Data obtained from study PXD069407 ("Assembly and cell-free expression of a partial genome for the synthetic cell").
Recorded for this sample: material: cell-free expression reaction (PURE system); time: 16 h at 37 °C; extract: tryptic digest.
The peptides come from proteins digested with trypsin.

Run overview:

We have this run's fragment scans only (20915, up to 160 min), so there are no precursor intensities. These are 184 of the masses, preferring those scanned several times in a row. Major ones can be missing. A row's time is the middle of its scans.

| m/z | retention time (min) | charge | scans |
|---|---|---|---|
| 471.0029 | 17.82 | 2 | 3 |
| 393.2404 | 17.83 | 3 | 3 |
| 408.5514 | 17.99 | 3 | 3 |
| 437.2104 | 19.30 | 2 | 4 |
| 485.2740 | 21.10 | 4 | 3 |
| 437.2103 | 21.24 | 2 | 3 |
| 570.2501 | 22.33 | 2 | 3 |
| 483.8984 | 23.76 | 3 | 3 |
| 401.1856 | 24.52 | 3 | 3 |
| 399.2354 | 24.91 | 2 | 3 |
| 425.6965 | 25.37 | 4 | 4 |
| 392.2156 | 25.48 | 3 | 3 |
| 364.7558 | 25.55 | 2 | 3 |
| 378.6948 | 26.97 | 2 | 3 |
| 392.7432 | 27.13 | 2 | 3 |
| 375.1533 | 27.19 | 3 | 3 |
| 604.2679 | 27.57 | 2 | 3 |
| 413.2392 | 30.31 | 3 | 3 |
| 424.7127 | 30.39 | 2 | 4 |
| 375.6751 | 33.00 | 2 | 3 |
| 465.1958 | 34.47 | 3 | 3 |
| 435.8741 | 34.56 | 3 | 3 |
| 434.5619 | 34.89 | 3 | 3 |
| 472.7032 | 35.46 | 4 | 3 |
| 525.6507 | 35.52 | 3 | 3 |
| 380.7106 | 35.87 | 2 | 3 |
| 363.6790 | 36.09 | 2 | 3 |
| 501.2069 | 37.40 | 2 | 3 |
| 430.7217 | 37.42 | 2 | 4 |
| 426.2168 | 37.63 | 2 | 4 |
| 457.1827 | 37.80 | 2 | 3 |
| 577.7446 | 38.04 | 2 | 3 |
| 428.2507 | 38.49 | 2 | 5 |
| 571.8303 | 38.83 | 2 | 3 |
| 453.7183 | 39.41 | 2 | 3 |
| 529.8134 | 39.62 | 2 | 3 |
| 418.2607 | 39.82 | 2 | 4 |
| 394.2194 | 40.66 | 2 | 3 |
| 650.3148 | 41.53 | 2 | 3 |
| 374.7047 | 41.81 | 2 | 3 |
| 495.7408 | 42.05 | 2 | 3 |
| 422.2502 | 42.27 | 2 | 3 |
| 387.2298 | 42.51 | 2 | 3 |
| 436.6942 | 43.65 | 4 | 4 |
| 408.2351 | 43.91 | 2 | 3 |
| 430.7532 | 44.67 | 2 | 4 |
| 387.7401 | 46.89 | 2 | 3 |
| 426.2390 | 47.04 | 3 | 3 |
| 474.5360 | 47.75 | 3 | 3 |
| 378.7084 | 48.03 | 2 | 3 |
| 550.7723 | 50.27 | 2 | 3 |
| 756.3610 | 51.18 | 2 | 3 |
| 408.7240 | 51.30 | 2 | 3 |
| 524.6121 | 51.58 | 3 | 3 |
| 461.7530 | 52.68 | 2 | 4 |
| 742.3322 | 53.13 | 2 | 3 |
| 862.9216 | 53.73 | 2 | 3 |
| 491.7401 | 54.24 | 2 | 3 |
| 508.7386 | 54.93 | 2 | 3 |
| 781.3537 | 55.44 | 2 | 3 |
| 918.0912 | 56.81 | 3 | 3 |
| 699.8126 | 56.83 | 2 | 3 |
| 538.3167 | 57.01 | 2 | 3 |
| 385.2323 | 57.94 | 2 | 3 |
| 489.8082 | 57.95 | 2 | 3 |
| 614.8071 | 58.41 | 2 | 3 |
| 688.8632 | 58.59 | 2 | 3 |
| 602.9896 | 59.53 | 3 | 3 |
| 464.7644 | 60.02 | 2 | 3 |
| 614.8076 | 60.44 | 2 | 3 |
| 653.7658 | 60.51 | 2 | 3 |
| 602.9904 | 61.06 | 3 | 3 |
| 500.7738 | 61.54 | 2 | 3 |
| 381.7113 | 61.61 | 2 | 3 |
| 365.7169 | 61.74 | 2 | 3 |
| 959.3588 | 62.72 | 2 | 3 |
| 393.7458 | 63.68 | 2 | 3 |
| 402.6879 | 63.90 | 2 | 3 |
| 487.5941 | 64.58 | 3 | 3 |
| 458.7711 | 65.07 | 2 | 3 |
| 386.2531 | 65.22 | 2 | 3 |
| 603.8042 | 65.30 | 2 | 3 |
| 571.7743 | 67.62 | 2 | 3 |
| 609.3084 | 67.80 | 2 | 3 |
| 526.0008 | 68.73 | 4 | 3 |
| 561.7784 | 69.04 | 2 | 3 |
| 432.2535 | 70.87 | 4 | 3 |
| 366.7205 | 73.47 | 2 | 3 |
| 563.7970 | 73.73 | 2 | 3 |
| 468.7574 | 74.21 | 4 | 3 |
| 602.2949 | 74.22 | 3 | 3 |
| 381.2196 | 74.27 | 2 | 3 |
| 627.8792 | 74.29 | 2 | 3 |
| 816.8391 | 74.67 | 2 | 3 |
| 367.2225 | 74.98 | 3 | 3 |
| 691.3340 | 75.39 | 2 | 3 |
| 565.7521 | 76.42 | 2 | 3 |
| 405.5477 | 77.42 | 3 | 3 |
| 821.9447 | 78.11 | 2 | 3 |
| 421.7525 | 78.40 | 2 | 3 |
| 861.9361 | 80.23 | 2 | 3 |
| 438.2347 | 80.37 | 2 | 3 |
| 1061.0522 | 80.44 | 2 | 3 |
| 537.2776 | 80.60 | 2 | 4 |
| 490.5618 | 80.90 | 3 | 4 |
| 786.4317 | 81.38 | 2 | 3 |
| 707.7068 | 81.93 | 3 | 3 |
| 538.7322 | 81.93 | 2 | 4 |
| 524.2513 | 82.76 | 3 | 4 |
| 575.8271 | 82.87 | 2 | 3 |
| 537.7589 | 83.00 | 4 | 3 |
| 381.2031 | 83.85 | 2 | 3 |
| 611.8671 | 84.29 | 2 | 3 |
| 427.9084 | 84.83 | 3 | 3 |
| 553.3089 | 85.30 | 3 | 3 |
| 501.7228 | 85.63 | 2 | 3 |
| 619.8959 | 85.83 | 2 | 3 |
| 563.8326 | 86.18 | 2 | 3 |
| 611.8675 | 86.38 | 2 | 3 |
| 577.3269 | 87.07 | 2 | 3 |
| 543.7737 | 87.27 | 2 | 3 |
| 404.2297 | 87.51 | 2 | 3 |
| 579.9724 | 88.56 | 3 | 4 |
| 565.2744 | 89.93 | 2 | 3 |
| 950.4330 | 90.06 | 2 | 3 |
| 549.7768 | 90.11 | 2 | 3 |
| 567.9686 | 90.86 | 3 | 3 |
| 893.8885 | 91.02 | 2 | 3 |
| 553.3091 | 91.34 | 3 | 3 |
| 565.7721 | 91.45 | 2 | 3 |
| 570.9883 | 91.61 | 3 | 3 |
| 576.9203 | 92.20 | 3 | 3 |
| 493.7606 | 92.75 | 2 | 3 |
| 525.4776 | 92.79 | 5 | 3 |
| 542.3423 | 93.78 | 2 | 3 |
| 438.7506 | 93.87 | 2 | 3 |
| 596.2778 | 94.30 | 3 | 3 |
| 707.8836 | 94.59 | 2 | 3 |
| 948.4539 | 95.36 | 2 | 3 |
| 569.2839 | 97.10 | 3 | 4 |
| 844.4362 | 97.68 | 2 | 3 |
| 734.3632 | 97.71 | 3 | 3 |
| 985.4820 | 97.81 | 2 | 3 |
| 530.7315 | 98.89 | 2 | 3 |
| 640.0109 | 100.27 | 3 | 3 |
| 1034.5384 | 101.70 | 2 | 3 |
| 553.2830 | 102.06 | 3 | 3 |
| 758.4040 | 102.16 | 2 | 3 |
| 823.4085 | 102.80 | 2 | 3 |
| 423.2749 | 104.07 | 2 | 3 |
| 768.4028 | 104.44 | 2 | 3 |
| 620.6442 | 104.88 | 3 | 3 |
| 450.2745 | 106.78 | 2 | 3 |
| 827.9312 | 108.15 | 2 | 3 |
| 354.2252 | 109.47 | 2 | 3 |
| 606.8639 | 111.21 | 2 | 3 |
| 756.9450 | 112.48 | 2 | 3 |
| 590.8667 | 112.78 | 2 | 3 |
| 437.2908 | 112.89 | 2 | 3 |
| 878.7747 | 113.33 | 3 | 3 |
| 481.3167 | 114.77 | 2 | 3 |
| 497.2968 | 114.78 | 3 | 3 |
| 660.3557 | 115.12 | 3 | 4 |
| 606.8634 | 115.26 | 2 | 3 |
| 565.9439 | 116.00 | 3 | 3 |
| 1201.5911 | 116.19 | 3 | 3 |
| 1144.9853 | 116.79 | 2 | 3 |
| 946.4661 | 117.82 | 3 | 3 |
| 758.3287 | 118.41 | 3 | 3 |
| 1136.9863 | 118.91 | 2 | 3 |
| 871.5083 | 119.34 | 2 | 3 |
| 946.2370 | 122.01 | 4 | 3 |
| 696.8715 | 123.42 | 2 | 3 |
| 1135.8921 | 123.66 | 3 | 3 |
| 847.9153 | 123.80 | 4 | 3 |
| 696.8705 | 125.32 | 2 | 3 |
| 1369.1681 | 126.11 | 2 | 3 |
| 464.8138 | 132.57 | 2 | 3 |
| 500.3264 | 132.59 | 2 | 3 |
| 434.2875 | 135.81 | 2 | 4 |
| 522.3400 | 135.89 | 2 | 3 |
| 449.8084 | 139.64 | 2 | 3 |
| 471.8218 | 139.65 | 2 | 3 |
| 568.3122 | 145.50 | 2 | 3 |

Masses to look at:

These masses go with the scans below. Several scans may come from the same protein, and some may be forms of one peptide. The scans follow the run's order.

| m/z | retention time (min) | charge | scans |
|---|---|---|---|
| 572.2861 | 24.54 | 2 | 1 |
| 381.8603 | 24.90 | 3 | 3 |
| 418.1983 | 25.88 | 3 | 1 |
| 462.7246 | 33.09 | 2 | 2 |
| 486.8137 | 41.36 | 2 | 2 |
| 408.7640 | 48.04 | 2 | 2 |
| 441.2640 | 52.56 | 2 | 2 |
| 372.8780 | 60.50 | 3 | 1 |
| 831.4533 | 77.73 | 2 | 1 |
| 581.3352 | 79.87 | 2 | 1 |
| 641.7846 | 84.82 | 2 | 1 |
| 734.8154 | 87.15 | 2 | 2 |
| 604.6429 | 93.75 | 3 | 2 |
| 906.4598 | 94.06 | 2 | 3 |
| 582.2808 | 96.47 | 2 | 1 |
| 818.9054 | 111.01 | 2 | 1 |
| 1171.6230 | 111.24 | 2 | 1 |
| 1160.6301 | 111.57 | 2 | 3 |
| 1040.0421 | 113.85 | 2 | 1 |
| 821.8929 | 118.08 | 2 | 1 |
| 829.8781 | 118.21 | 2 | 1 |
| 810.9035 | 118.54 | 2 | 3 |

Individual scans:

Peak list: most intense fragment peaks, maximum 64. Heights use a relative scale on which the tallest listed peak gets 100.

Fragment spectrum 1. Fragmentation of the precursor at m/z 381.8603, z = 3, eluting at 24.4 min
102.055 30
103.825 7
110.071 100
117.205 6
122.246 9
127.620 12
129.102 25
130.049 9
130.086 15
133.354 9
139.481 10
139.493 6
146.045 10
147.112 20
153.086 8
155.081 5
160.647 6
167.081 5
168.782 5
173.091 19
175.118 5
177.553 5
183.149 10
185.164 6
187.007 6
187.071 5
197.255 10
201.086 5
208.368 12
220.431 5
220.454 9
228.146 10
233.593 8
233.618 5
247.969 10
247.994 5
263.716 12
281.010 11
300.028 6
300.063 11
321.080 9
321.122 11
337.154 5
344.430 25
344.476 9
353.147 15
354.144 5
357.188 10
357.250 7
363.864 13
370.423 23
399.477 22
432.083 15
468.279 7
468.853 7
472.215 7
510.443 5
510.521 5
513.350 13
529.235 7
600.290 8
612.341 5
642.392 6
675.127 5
Explained peaks: y1+ (147.112) | y3+ (357.250) | b2+ (228.146) | b3+ (357.188) | b4+ (472.215) | b5+ (529.235) | y1-H2O+ (129.102) | y1-NH3+ (130.086) | y4-H2O+ (468.279) | Imm-E (102.055)
Matches:
  RAEN[Deamidated]GEEPIK: 85%
From: Septum site-determining protein MinD (minD, P0AEZ5, Escherichia coli)

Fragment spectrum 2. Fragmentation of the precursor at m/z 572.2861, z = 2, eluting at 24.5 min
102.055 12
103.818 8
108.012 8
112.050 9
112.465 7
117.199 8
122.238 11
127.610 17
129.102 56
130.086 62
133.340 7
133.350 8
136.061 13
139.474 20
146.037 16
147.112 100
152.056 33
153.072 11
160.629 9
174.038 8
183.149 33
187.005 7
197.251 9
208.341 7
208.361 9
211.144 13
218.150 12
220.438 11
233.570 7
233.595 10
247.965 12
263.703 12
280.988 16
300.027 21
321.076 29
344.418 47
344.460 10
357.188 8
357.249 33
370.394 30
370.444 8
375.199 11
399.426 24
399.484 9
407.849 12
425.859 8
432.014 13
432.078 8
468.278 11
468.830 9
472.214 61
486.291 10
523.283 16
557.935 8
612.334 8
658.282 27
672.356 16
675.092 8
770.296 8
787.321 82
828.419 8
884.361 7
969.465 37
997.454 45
The same neutral mass as scan 1, in a different charge state and at about the same time. Recurring here: scan 1's b3+, b4+, y1+ and y3+.
Explained peaks: y1+ (147.112) | y3+ (357.249) | y4+ (486.291) | y6+ (672.356) | b3+ (357.188) | b4+ (472.214) | b6+ (658.282) | b7+ (787.321) | b9+ (997.454) | y1-H2O+ (129.102) | y1-NH3+ (130.086) | y4-H2O+ (468.278) | b7-NH3+ (770.296) | a9+ (969.465) | int(PI-CO) (183.149) | int(PI) (211.144) | Imm-E (102.055)
Matches:
  RAEN[Deamidated]GEEPIK: 99%
From: Septum site-determining protein MinD (minD, P0AEZ5, Escherichia coli)

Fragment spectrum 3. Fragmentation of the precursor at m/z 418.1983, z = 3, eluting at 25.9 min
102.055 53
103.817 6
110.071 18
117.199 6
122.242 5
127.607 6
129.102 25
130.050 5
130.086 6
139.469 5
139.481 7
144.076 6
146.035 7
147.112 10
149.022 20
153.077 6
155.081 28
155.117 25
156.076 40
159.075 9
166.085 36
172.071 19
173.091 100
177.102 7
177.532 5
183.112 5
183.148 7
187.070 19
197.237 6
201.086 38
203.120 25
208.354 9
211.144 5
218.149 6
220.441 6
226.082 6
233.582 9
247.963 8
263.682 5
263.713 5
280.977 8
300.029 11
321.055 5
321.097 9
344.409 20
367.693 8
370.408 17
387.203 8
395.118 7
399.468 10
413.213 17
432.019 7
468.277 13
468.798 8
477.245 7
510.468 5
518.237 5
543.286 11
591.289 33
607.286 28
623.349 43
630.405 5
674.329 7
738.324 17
Explained peaks: y1+ (156.076) | y3+ (413.213) | y5+ (623.349) | b2+ (201.086) | y6-H2O++ (367.693) | y9-NH3++ (518.237) | a2+ (173.091) | Imm-E (102.055) | Imm-H (110.071)
Matches:
  AENGEEPIKEH: 40%
From: Septum site-determining protein MinD (minD, P0AEZ5, Escherichia coli), if the peptide is right

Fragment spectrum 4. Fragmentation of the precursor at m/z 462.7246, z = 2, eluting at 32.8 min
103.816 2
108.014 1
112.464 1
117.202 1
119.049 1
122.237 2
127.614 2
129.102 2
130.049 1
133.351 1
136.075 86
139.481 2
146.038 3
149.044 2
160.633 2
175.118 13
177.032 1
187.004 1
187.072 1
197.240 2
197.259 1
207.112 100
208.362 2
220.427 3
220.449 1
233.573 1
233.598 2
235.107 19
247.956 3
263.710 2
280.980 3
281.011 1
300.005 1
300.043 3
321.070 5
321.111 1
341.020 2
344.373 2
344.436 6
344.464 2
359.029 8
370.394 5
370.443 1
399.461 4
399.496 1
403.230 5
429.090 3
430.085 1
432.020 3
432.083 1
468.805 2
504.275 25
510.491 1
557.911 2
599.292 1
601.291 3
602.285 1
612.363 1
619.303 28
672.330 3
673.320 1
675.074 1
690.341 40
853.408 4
Explained peaks: y1+ (175.118) | y3+ (403.230) | y4+ (504.275) | y5+ (619.303) | y6+ (690.341) | y7+ (853.408) | b2+ (235.107) | y5-H2O+ (601.291) | y5-NH3+ (602.285) | y6-H2O+ (672.330) | y6-NH3+ (673.320) | a2+ (207.112) | int(AD) (187.072) | Imm-Y (136.075)
Matches:
  AYADTVER: 99%
From: Septum site-determining protein MinD (minD, P0AEZ5, Escherichia coli)

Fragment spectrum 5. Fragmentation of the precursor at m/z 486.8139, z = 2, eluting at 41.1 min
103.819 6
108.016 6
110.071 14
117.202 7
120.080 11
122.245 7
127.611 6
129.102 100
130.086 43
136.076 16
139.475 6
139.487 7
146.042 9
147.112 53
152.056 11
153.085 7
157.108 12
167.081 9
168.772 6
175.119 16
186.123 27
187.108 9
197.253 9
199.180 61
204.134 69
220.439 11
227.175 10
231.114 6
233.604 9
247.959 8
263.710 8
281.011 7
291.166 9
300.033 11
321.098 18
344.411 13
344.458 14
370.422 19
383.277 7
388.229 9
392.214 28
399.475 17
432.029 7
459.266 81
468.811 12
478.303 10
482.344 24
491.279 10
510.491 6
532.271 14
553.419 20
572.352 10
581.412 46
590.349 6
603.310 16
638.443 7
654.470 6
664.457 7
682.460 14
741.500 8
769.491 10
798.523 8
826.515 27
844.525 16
Explained peaks: y1+ (147.112) | y2+ (204.134) | y3+ (291.166) | y4+ (392.214) | y5+ (491.279) | y6+ (590.349) | b3+ (383.277) | b4+ (482.344) | b5+ (581.412) | b6+ (682.460) | b7+ (769.491) | b8+ (826.515) | y1-H2O+ (129.102) | y1-NH3+ (130.086) | y2-H2O+ (186.123) | y2-NH3+ (187.108) | a5+ (553.419) | a7+ (741.500) | a8+ (798.523) | parent-NH3++ (478.303)
Matches:
  RIIVVTSGK: 99%
From: Septum site-determining protein MinD (minD, P0AEZ5, Escherichia coli)

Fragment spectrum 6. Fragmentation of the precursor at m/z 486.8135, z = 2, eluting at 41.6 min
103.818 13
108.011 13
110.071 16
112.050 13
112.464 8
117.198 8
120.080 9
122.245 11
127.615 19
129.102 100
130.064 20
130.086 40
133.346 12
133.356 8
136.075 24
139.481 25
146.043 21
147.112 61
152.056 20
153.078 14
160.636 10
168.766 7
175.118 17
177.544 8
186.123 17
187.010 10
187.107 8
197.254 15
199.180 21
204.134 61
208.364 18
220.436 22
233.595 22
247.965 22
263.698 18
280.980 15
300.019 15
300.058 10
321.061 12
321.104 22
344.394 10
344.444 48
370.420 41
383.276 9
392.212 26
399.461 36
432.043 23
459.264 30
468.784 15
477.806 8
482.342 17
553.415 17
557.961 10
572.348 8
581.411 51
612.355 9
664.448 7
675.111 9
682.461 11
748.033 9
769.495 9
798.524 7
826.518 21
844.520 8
Same precursor as scan 5. Recurring here: that scan's b4+, b5+, b6+, b7+, b8+, y1+, y2+ and y4+.
Explained peaks: y1+ (147.112) | y2+ (204.134) | y4+ (392.212) | b3+ (383.276) | b4+ (482.342) | b5+ (581.411) | b6+ (682.461) | b7+ (769.495) | b8+ (826.518) | y1-H2O+ (129.102) | y1-NH3+ (130.086) | y2-H2O+ (186.123) | y2-NH3+ (187.107) | y6-H2O+ (572.348) | y8-H2O+ (798.524) | b6-H2O+ (664.448) | a5+ (553.415) | parent-H2O++ (477.806)
Matches:
  RIIVVTSGK: 99%
From: Septum site-determining protein MinD (minD, P0AEZ5, Escherichia coli)

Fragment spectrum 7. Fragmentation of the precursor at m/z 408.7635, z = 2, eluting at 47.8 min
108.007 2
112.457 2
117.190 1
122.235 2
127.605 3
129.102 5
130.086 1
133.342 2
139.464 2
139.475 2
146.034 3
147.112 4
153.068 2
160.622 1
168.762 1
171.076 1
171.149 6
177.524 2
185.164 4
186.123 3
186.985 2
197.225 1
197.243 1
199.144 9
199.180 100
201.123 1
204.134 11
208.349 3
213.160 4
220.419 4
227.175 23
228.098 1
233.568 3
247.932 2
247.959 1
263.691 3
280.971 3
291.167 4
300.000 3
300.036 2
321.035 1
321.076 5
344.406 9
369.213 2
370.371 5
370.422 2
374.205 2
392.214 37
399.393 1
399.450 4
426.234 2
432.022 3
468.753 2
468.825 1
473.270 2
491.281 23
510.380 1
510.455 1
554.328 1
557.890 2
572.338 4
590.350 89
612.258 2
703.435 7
Against scan 6, this peptide measures about 156.10 Da lighter. The peaks in common include that scan's y1+, y2+ and y4+. Shifted by that mass: that scan's b3+ to 227.175 (b2+ here).
Explained peaks: y1+ (147.112) | y2+ (204.134) | y3+ (291.167) | y4+ (392.214) | y5+ (491.281) | y6+ (590.350) | y7+ (703.435) | b2+ (227.175) | y1-H2O+ (129.102) | y1-NH3+ (130.086) | y2-H2O+ (186.123) | y4-H2O+ (374.205) | y5-H2O+ (473.270) | y6-H2O+ (572.338) | a2+ (199.180) | int(VV-CO) (171.149) | int(IV-CO) (185.164) | int(VV) (199.144) | int(VT) (201.123) | int(IV) (213.160)
Matches:
  IIVVTSGK: 99%
From: Septum site-determining protein MinD (minD, P0AEZ5, Escherichia coli)

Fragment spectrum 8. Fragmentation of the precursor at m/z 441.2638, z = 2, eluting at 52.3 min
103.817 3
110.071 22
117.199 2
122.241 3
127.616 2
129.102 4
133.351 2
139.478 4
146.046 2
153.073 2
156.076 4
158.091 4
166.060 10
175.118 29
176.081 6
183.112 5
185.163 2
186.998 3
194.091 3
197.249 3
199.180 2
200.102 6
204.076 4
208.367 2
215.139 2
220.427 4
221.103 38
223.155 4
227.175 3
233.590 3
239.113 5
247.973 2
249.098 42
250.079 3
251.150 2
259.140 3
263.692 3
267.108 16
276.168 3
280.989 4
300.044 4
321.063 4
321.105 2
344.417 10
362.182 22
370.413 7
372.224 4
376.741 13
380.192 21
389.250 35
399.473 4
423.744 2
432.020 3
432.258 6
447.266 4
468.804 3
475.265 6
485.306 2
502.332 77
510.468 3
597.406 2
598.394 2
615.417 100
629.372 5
Explained peaks: y1+ (175.118) | y2+ (276.168) | y3+ (389.250) | y4+ (502.332) | y5+ (615.417) | y6++ (376.741) | b2+ (267.108) | b3+ (380.192) | y1-NH3+ (158.091) | y2-NH3+ (259.140) | y3-NH3+ (372.224) | y4-NH3+ (485.306) | y5-H2O+ (597.406) | y5-NH3+ (598.394) | b2-H2O+ (249.098) | b3-H2O+ (362.182) | b4-H2O+ (475.265) | a2+ (239.113) | parent-H2O++ (432.258) | int(LL-CO) (199.180) | int(LT) (215.139) | int(HL-CO) (223.155) | int(LL) (227.175) | int(HL) (251.150) | Imm-H (110.071)
Matches:
  EHLLLTR: 99%
From: Septum site-determining protein MinD (minD, P0AEZ5, Escherichia coli)

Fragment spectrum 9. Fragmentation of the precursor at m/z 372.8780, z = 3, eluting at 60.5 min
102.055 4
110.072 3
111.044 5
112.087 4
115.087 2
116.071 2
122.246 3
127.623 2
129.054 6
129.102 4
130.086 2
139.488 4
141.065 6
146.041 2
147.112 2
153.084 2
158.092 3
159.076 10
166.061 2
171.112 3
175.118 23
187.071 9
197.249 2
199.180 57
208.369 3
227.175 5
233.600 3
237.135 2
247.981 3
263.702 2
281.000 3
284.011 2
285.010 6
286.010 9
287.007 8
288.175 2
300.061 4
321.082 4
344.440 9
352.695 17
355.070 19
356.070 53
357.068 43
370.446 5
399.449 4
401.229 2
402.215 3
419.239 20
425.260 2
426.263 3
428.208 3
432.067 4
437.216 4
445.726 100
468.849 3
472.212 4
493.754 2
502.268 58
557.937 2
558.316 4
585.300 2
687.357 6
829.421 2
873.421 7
Explained peaks: y1+ (175.118) | y3+ (419.239) | y4++ (288.175) | y5++ (352.695) | y7++ (445.726) | y8++ (502.268) | b2+ (227.175) | y1-NH3+ (158.092) | y2-NH3++ (153.084) | y3-H2O+ (401.229) | y3-NH3+ (402.215) | y4-NH3+ (558.316) | y5-NH3+ (687.357) | y7-NH3+ (873.421) | y7-NH3++ (437.216) | y8-NH3++ (493.754) | a2+ (199.180) | int(GE-CO) (159.076) | int(LG) (171.112) | int(GE) (187.071) | int(GEER) (472.212) | Imm-E (102.055) | Imm-R-NH3 (112.087)
Matches:
  LLGEERPFR: 99%
From: Septum site-determining protein MinD (minD, P0AEZ5, Escherichia coli)

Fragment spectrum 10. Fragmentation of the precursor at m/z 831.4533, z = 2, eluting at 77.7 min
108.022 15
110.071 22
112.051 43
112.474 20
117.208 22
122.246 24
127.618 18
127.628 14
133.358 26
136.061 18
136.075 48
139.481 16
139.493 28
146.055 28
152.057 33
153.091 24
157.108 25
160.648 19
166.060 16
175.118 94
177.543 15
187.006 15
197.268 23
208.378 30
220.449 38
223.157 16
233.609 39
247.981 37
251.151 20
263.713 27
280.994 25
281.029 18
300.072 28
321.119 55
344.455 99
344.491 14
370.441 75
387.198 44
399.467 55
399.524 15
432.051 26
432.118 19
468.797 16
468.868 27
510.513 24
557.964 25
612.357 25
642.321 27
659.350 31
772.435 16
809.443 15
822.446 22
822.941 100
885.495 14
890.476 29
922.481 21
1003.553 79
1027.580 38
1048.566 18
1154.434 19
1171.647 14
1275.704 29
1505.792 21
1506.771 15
Explained peaks: y1+ (175.118) | y6+ (659.350) | y7+ (772.435) | y9+ (1048.566) | y11+ (1275.704) | y13+ (1505.792) | b3+ (387.198) | b7+ (890.476) | b8+ (1003.553) | b10+ (1171.647) | y1-H2O+ (157.108) | y6-NH3+ (642.321) | parent-H2O++ (822.446) | parent-NH3++ (822.941) | Imm-Y (136.075)
Matches:
  RTENLYILPASQTR: 99%
From: Septum site-determining protein MinD (minD, P0AEZ5, Escherichia coli)

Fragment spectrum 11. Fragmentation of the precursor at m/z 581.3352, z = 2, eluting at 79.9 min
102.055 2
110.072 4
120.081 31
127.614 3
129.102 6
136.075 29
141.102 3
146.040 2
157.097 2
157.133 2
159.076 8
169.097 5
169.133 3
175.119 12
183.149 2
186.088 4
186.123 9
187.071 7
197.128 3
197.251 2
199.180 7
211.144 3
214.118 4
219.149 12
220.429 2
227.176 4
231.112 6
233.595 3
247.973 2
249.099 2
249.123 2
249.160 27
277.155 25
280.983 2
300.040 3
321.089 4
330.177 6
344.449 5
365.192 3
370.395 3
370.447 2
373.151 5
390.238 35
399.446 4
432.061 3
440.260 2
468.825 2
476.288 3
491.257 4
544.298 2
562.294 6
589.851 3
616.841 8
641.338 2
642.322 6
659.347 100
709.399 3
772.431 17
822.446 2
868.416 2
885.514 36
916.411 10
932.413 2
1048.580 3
Relative to scan 10, this peptide measures about 500.24 Da lighter. Shared peaks include that scan's y1+, y6+, y7+ and y9+. Moved by the same mass: that scan's b7+ to 390.238 (b3+ here).
Explained peaks: y1+ (175.119) | y4+ (491.257) | y5+ (562.294) | y6+ (659.347) | y6++ (330.177) | y7+ (772.431) | y8+ (885.514) | y9+ (1048.580) | b2+ (277.155) | b3+ (390.238) | y6-H2O+ (641.338) | y6-NH3+ (642.322) | a2+ (249.160) | int(PA-CO) (141.102) | int(AS) (159.076) | int(PA) (169.097) | int(LP-CO) (183.149) | int(IL-CO) (199.180) | int(LP) (211.144) | int(IL) (227.176) | Imm-Y (136.075)
Matches:
  LYILPASQTR: 99%
From: Septum site-determining protein MinD (minD, P0AEZ5, Escherichia coli)

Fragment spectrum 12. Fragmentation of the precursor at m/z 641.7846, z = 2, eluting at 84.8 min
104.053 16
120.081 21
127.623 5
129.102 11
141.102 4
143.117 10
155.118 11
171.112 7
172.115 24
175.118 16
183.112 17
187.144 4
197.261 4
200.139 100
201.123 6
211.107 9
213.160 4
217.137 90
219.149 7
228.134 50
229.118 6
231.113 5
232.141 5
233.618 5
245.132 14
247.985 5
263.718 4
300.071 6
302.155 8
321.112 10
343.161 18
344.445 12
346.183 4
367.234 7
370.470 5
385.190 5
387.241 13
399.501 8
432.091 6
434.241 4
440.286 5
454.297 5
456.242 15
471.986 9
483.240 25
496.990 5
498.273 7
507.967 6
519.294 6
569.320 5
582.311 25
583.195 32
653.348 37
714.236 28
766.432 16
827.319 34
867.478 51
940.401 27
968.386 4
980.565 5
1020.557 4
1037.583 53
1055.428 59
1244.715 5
Explained peaks: y1+ (175.118) | y4+ (583.195) | y5+ (714.236) | y6+ (827.319) | y7+ (940.401) | y8+ (1055.428) | b2+ (228.134) | b3+ (343.161) | b4+ (456.242) | b5+ (569.320) | b2-NH3+ (211.107) | a2+ (200.139) | int(IMG) (302.155) | Imm-M (104.053)
Matches:
  NLDLIMGC[Cysteinyl]ER: 85%
From: Septum site-determining protein MinD (minD, P0AEZ5, Escherichia coli)

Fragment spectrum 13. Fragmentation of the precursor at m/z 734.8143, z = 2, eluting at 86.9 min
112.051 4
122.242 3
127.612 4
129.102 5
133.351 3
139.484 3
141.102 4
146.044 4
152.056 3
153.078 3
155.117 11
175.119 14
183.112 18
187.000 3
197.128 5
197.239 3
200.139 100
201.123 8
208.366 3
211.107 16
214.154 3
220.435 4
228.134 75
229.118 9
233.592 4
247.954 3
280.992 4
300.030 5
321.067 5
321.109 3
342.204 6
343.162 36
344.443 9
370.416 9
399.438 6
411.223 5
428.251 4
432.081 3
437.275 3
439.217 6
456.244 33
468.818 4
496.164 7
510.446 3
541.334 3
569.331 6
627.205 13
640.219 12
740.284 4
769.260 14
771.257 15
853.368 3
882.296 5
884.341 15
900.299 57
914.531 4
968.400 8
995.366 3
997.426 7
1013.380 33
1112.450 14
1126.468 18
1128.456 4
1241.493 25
Compared with scan 12, this peptide measures about 186.06 Da heavier. Shared peaks include scan 12's b2+, b3+, b4+, b5+ and y1+. Moved by the same mass: scan 12's y4+ to 769.260, y5+ to 900.299, y6+ to 1013.380, y7+ to 1126.468, y8+ to 1241.493.
Explained peaks: y1+ (175.119) | y4+ (769.260) | y5+ (900.299) | y6+ (1013.380) | y7+ (1126.468) | y8+ (1241.493) | b2+ (228.134) | b3+ (343.162) | b4+ (456.244) | b5+ (569.331) | y5-H2O+ (882.296) | y6-H2O+ (995.366) | b2-NH3+ (211.107) | b4-NH3+ (439.217) | a2+ (200.139) | a4+ (428.251) | a5+ (541.334) | int(LD-CO) (201.123) | int(LD) (229.118) | int(LDL) (342.204)
Matches:
  NLDLIMGC[Glutathione]ER: 85%
From: Septum site-determining protein MinD (minD, P0AEZ5, Escherichia coli)

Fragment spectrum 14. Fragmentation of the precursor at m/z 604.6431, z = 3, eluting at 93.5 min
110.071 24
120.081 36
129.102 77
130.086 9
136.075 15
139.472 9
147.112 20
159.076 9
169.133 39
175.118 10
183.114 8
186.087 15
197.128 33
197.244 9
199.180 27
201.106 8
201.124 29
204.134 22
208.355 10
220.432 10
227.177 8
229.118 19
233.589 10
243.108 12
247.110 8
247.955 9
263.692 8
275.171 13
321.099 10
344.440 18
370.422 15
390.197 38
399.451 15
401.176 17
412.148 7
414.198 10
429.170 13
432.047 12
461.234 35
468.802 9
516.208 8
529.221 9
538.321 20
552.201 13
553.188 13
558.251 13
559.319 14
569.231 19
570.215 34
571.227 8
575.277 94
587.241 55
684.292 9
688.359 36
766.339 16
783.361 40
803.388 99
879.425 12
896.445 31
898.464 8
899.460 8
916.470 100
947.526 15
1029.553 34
Explained peaks: y1+ (147.112) | y2+ (204.134) | y3+ (275.171) | y4+ (390.197) | y5+ (461.234) | y6+ (575.277) | y7+ (688.359) | y8+ (803.388) | y9+ (916.470) | y10+ (1029.553) | b2+ (159.076) | b4+ (401.176) | b6+ (587.241) | b7+ (684.292) | b8+ (783.361) | b9+ (896.445) | y1-H2O+ (129.102) | y1-NH3+ (130.086) | y6-NH3+ (558.251) | y9-H2O+ (898.464) | b6-H2O+ (569.231) | b6-NH3+ (570.215) | b8-NH3+ (766.339) | b9-NH3+ (879.425) | int(PV-CO) (169.133) | int(QG) (186.087) | int(PV) (197.128) | int(IL-CO) (199.180) | int(LD-CO) (201.124) | int(IL) (227.177) | int(LD) (229.118) | int(NQ) (243.108) | int(DINA) (414.198) | int(NQGE) (429.170) | int(PVILD) (538.321) | y9-H2O+ M+1 (899.460)
Matches:
  ASNQGEPVILDINADAGK: 99%
From: Septum site-determining protein MinD (minD, P0AEZ5, Escherichia coli)

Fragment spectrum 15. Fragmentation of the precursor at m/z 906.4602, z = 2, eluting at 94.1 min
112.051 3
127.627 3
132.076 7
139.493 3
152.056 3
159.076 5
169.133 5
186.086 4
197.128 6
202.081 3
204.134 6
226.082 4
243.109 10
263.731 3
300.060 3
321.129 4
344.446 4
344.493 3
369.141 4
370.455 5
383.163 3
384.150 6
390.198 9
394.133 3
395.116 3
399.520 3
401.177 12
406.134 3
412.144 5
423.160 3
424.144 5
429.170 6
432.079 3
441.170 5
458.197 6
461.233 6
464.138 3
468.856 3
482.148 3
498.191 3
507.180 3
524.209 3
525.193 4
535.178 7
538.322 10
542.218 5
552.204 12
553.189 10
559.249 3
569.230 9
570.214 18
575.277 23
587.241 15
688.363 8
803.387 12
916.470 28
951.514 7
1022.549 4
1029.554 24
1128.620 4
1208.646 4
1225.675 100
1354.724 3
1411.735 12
The same neutral mass as scan 14, at another charge. Recurring here: scan 14's y2+, y4+, y5+, y6+, y7+, y8+, y9+ and y10+.
Explained peaks: y2+ (204.134) | y4+ (390.198) | y5+ (461.233) | y6+ (575.277) | y7+ (688.363) | y8+ (803.387) | y9+ (916.470) | y10+ (1029.554) | y11+ (1128.620) | y12+ (1225.675) | y13+ (1354.724) | y14+ (1411.735) | b2+ (159.076) | b4+ (401.177) | b5+ (458.197) | b6+ (587.241) | y12-NH3+ (1208.646) | b4-H2O+ (383.163) | b4-NH3+ (384.150) | b5-NH3+ (441.170) | b6-H2O+ (569.230) | b6-NH3+ (570.214) | a6+ (559.249) | int(PV-CO) (169.133) | int(QG) (186.086) | int(PV) (197.128) | int(SN) (202.081) | int(NQ) (243.109) | int(NQGE) (429.170) | int(PVILD) (538.322)
Matches:
  ASNQGEPVILDINADAGK: 99%
From: Septum site-determining protein MinD (minD, P0AEZ5, Escherichia coli)

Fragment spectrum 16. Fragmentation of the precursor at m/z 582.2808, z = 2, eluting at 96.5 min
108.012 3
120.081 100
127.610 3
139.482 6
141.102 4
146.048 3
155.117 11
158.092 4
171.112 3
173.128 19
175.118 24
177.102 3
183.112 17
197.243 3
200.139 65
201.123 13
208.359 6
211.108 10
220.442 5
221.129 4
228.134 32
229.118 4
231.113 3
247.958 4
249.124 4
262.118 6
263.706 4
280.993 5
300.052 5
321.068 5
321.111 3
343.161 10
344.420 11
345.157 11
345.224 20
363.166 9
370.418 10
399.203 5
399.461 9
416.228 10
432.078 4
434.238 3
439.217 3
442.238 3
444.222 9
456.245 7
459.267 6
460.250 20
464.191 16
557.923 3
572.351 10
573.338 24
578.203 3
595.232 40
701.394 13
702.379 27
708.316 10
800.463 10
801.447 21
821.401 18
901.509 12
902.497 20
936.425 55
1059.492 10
Relative to scan 12, the neutral mass is about 119.01 Da lighter. Shared peaks include that scan's b2+, b3+, b4+ and y1+. Moved by the same mass: scan 12's y4+ to 464.191, y5+ to 595.232, y6+ to 708.316, y7+ to 821.401, y8+ to 936.425.
Explained peaks: y1+ (175.118) | y4+ (464.191) | y5+ (595.232) | y6+ (708.316) | y7+ (821.401) | y8+ (936.425) | b2+ (228.134) | b3+ (343.161) | b4+ (456.245) | y1-NH3+ (158.092) | y5-NH3+ (578.203) | b2-NH3+ (211.108) | b4-NH3+ (439.217) | a2+ (200.139)
Matches:
  NLDLIMGCER: 99%
From: Septum site-determining protein MinD (minD, P0AEZ5, Escherichia coli)

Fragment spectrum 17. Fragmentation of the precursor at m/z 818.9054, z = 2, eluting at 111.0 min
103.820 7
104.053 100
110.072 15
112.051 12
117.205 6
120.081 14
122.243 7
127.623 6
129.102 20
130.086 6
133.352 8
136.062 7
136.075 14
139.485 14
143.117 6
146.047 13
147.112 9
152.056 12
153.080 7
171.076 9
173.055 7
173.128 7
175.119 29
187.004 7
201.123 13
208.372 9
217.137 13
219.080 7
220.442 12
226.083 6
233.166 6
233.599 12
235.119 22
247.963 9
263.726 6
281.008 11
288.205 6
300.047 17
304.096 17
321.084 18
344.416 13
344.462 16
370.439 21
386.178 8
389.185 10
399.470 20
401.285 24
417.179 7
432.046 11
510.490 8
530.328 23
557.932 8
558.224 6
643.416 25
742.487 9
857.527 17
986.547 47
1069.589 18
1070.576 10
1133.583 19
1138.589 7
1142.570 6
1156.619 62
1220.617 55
Explained peaks: y1+ (175.119) | y2+ (288.205) | y3+ (401.285) | y4+ (530.328) | y5+ (643.416) | y6+ (742.487) | y8+ (986.547) | y9+ (1133.583) | y10+ (1220.617) | b2+ (173.055) | b3+ (304.096) | b4+ (417.179) | y9-CH4SO+ (1069.589) | y10-CH4SO+ (1156.619) | a4+ (389.185) | Imm-M (104.053)
Matches:
  GDMLSM[Oxidation]EDVLEILR: 90%
From: Septum site-determining protein MinD (minD, P0AEZ5, Escherichia coli)

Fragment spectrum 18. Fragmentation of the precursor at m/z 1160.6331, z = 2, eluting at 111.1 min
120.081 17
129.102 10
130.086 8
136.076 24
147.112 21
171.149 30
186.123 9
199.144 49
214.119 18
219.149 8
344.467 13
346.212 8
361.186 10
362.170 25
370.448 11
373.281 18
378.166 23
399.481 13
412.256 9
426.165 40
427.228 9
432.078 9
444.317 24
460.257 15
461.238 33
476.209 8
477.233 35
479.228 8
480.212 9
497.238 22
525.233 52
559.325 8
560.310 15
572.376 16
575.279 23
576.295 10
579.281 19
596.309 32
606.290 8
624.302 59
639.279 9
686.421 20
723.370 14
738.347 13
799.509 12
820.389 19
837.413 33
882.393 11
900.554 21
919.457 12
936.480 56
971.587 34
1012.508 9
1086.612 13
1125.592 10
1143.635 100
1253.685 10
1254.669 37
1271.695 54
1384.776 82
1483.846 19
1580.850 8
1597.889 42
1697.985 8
Explained peaks: y1+ (147.112) | y3+ (373.281) | y4+ (444.317) | y5+ (572.376) | y6+ (686.421) | y7+ (799.509) | y8+ (900.554) | y9+ (971.587) | y10+ (1086.612) | y11+ (1143.635) | y12+ (1271.695) | y13+ (1384.776) | y14+ (1483.846) | y15+ (1597.889) | b2+ (199.144) | b4+ (477.233) | b5+ (624.302) | b6+ (723.370) | b7+ (837.413) | b8+ (936.480) | y1-H2O+ (129.102) | y1-NH3+ (130.086) | y12-H2O+ (1253.685) | y12-NH3+ (1254.669) | y15-NH3+ (1580.850) | b5-H2O+ (606.290) | b7-NH3+ (820.389) | b8-NH3+ (919.457) | a2+ (171.149) | a5+ (596.309) | int(VN-CO) (186.123) | int(VN) (214.119) | int(FVN) (361.186) | int(DFV) (362.170) | int(VYD) (378.166) | int(YDF) (426.165) | int(LNQA) (427.228) | int(FVNV) (460.257) | int(VYDF) (525.233) | Imm-F (120.081) | Imm-Y (136.076)
Matches:
  VVYDFVNVIQGDATLNQALIK: 99%
From: Septum site-determining protein MinD (minD, P0AEZ5, Escherichia coli)

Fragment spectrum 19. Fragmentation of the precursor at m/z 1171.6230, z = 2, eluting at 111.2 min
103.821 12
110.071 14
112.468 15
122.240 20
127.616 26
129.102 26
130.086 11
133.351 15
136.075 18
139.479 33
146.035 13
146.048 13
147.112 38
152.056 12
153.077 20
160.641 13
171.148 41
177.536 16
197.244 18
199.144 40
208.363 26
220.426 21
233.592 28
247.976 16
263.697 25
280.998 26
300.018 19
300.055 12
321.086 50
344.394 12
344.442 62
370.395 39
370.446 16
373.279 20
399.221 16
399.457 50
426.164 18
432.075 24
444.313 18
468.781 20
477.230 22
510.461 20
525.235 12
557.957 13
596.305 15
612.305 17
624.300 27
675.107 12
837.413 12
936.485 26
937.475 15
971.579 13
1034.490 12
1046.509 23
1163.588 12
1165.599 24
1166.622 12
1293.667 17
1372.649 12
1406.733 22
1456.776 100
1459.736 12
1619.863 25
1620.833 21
Relative to scan 18, this peptide measures about 21.98 Da heavier. Recurring here: that scan's b4+, b5+, b7+, b8+, y1+, y3+, y4+ and y9+. Shifted by that mass: that scan's y11+ to 1165.599, y12+ to 1293.667, y13+ to 1406.733, y15+ to 1619.863.
Explained peaks: y1+ (147.112) | y3+ (373.279) | y4+ (444.313) | y9+ (971.579) | y11+ (1165.599) | y12+ (1293.667) | y13+ (1406.733) | y15+ (1619.863) | b2+ (199.144) | b4+ (477.230) | b5+ (624.300) | b7+ (837.413) | b8+ (936.485) | y1-H2O+ (129.102) | y1-NH3+ (130.086) | a2+ (171.148) | a5+ (596.305) | int(YDF) (426.164) | int(VYDF) (525.235) | Imm-Y (136.075)
Matches:
  VVYDFVNVIQGDATLNQALIK with a sodium ion in place of a proton (+21.982 Da) (unlocalised): 90%
From: Septum site-determining protein MinD (minD, P0AEZ5, Escherichia coli)

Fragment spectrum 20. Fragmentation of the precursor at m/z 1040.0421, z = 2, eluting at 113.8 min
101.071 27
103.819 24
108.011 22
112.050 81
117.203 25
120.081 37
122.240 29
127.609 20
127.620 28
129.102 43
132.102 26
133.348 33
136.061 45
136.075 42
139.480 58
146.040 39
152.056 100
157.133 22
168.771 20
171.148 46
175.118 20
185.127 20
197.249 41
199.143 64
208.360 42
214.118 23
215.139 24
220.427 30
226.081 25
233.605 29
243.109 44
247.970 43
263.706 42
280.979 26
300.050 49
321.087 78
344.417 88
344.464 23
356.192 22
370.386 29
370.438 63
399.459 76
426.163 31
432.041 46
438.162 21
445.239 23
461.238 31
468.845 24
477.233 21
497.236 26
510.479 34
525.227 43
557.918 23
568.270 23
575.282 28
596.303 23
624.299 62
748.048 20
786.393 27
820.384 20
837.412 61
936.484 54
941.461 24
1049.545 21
Compared with scan 18, the neutral mass is about 241.18 Da lighter. Shared peaks include scan 18's b2+, b4+, b5+, b7+ and b8+. Moved by the same mass: that scan's y3+ to 132.102 (y1+ here), y6+ to 445.239 (y4+ here).
Explained peaks: y1+ (132.102) | y4+ (445.239) | b2+ (199.143) | b4+ (477.233) | b5+ (624.299) | b7+ (837.412) | b8+ (936.484) | y2-H2O+ (185.127) | b7-NH3+ (820.384) | a2+ (171.148) | a5+ (596.303) | Imm-Q (101.071) | Imm-F (120.081) | Imm-Y (136.075)
Matches:
  VVYDFVNVIQGDATLNQAL: 90%
From: Septum site-determining protein MinD (minD, P0AEZ5, Escherichia coli)

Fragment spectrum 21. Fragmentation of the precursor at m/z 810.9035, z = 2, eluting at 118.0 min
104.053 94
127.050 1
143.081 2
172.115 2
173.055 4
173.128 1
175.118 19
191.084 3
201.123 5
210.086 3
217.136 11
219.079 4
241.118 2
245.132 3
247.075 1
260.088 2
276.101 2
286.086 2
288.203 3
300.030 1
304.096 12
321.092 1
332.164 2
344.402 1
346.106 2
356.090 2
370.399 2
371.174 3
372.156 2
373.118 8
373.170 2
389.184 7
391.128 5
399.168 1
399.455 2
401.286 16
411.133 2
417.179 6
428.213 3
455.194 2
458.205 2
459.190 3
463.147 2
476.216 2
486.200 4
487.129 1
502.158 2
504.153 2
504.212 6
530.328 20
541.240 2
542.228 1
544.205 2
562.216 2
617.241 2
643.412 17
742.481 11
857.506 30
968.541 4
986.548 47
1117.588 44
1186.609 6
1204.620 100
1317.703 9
Compared with scan 17, this peptide measures about 16.00 Da lighter. Recurring here: that scan's b4+, y1+, y2+, y3+, y4+, y5+, y6+ and y8+. Moved by the same mass: that scan's y9+ to 1117.588, y10+ to 1204.620.
Explained peaks: y1+ (175.118) | y2+ (288.203) | y3+ (401.286) | y4+ (530.328) | y5+ (643.412) | y6+ (742.481) | y7+ (857.506) | y8+ (986.548) | y9+ (1117.588) | y10+ (1204.620) | y11+ (1317.703) | b2+ (173.055) | b3+ (304.096) | b4+ (417.179) | b5+ (504.212) | y8-H2O+ (968.541) | y10-H2O+ (1186.609) | b3-H2O+ (286.086) | b4-H2O+ (399.168) | b5-H2O+ (486.200) | b6-H2O+ (617.241) | a3+ (276.101) | a4+ (389.184) | a5+ (476.216) | int(LS-CO) (173.128) | int(SM-CO) (191.084) | int(LS) (201.123) | int(ML-CO) (217.136) | int(SM) (219.079) | int(ML) (245.132) | int(DM) (247.075) | int(MLS) (332.164) | int(SMED) (463.147) | Imm-M (104.053)
Matches:
  GDMLSMEDVLEILR: 99%
From: Septum site-determining protein MinD (minD, P0AEZ5, Escherichia coli)

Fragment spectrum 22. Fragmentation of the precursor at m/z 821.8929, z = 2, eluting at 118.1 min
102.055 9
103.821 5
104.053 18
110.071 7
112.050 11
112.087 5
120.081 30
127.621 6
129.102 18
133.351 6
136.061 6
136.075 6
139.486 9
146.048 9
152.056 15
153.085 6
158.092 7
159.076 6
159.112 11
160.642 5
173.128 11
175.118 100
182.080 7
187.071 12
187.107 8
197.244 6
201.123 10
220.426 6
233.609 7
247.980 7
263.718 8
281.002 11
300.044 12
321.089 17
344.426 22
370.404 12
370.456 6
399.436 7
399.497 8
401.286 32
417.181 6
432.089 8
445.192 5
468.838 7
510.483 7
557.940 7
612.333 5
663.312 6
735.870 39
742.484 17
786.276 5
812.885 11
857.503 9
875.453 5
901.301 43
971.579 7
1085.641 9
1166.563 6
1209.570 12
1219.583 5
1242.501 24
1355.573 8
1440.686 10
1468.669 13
Relative to scan 21, this peptide measures about 21.98 Da heavier. Recurring here: that scan's b4+, y1+, y3+, y6+ and y7+.
Explained peaks: y1+ (175.118) | y3+ (401.286) | y6+ (742.484) | y7+ (857.503) | y12++ (735.870) | b4+ (417.181) | b7+ (786.276) | b8+ (901.301) | b11+ (1242.501) | b12+ (1355.573) | b13+ (1468.669) | y1-NH3+ (158.092) | y10-NH3+ (1209.570) | parent-H2O++ (812.885) | int(LS-CO) (173.128) | int(LS) (201.123) | Imm-E (102.055) | Imm-M (104.053) | Imm-R-NH3 (112.087)
Matches:
  GDMLSMEDVLEILR, carrying a sodium ion in place of a proton (+21.982 Da) at an undetermined site: 90%
From: Septum site-determining protein MinD (minD, P0AEZ5, Escherichia coli)

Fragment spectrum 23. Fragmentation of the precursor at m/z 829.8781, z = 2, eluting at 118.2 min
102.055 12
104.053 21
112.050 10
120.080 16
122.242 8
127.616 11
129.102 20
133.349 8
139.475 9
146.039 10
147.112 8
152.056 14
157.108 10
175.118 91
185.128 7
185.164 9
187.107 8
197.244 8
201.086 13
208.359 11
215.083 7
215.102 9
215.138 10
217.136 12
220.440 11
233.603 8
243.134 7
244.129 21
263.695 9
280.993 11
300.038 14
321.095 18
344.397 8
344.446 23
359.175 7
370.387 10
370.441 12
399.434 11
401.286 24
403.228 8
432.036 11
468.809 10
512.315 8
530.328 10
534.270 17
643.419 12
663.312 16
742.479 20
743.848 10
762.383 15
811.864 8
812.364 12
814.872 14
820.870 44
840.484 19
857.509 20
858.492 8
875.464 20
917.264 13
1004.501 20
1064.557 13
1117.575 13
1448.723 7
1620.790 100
Compared with scan 21, the neutral mass is about 37.95 Da heavier. Shared peaks include scan 21's y1+, y3+, y4+, y6+ and y7+.
Explained peaks: y1+ (175.118) | y3+ (401.286) | y4+ (530.328) | y6+ (742.479) | y7+ (857.509) | b8+ (917.264) | y1-H2O+ (157.108) | y4-H2O+ (512.315) | y7-NH3+ (840.484) | parent-H2O++ (820.870) | Imm-E (102.055) | Imm-M (104.053)
Matches:
  GDMLSMEDVLEILR, carrying a calcium ion in place of two protons (+37.947 Da) at an undetermined site: 90%
From: Septum site-determining protein MinD (minD, P0AEZ5, Escherichia coli)

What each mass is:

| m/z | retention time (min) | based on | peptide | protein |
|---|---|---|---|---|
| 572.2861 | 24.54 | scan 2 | RAEN[Deamidated]GEEPIK | minD |
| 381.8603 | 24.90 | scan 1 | RAEN[Deamidated]GEEPIK | minD |
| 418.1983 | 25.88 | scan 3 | AENGEEPIKEH (only a guess) | minD, if the peptide is right |
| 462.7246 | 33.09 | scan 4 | AYADTVER | minD |
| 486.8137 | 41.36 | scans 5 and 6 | RIIVVTSGK | minD |
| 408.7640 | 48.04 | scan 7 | IIVVTSGK | minD |
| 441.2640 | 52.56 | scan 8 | EHLLLTR | minD |
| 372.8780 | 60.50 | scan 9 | LLGEERPFR | minD |
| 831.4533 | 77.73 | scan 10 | RTENLYILPASQTR | minD |
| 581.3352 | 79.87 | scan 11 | LYILPASQTR | minD |
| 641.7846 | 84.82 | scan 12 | NLDLIMGC[Cysteinyl]ER | minD |
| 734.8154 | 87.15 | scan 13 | NLDLIMGC[Glutathione]ER | minD |
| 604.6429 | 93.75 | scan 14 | ASNQGEPVILDINADAGK | minD |
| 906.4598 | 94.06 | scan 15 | ASNQGEPVILDINADAGK | minD |
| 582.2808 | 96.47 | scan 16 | NLDLIMGCER | minD |
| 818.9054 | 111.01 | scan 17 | GDMLSM[Oxidation]EDVLEILR | minD |
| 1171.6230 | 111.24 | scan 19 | VVYDFVNVIQGDATLNQALIK + a sodium ion in place of a proton (+21.982 Da) (site open) | minD |
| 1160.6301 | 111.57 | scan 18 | VVYDFVNVIQGDATLNQALIK | minD |
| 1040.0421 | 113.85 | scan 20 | VVYDFVNVIQGDATLNQAL | minD |
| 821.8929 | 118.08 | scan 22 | GDMLSMEDVLEILR with a sodium ion in place of a proton (+21.982 Da) (unlocalised) | minD |
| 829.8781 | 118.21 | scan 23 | GDMLSMEDVLEILR with a calcium ion in place of two protons (+37.947 Da); the site is not settled | minD |
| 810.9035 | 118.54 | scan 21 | GDMLSMEDVLEILR | minD |

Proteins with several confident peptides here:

- Scans 1, 2, 4, 5, 6, 7, 8, 9, 10, 11, 12, 13, 14, 15, 16, 17, 18, 19, 20, 21, 22 and 23: 13 peptides of Septum site-determining protein MinD (minD, P0AEZ5, Escherichia coli). These scans cover residues 3-11, 45-54, 56-76, 79-92, 166-182, 191-204 and 220-254 of its 270 residues. Scan 3 may belong here too.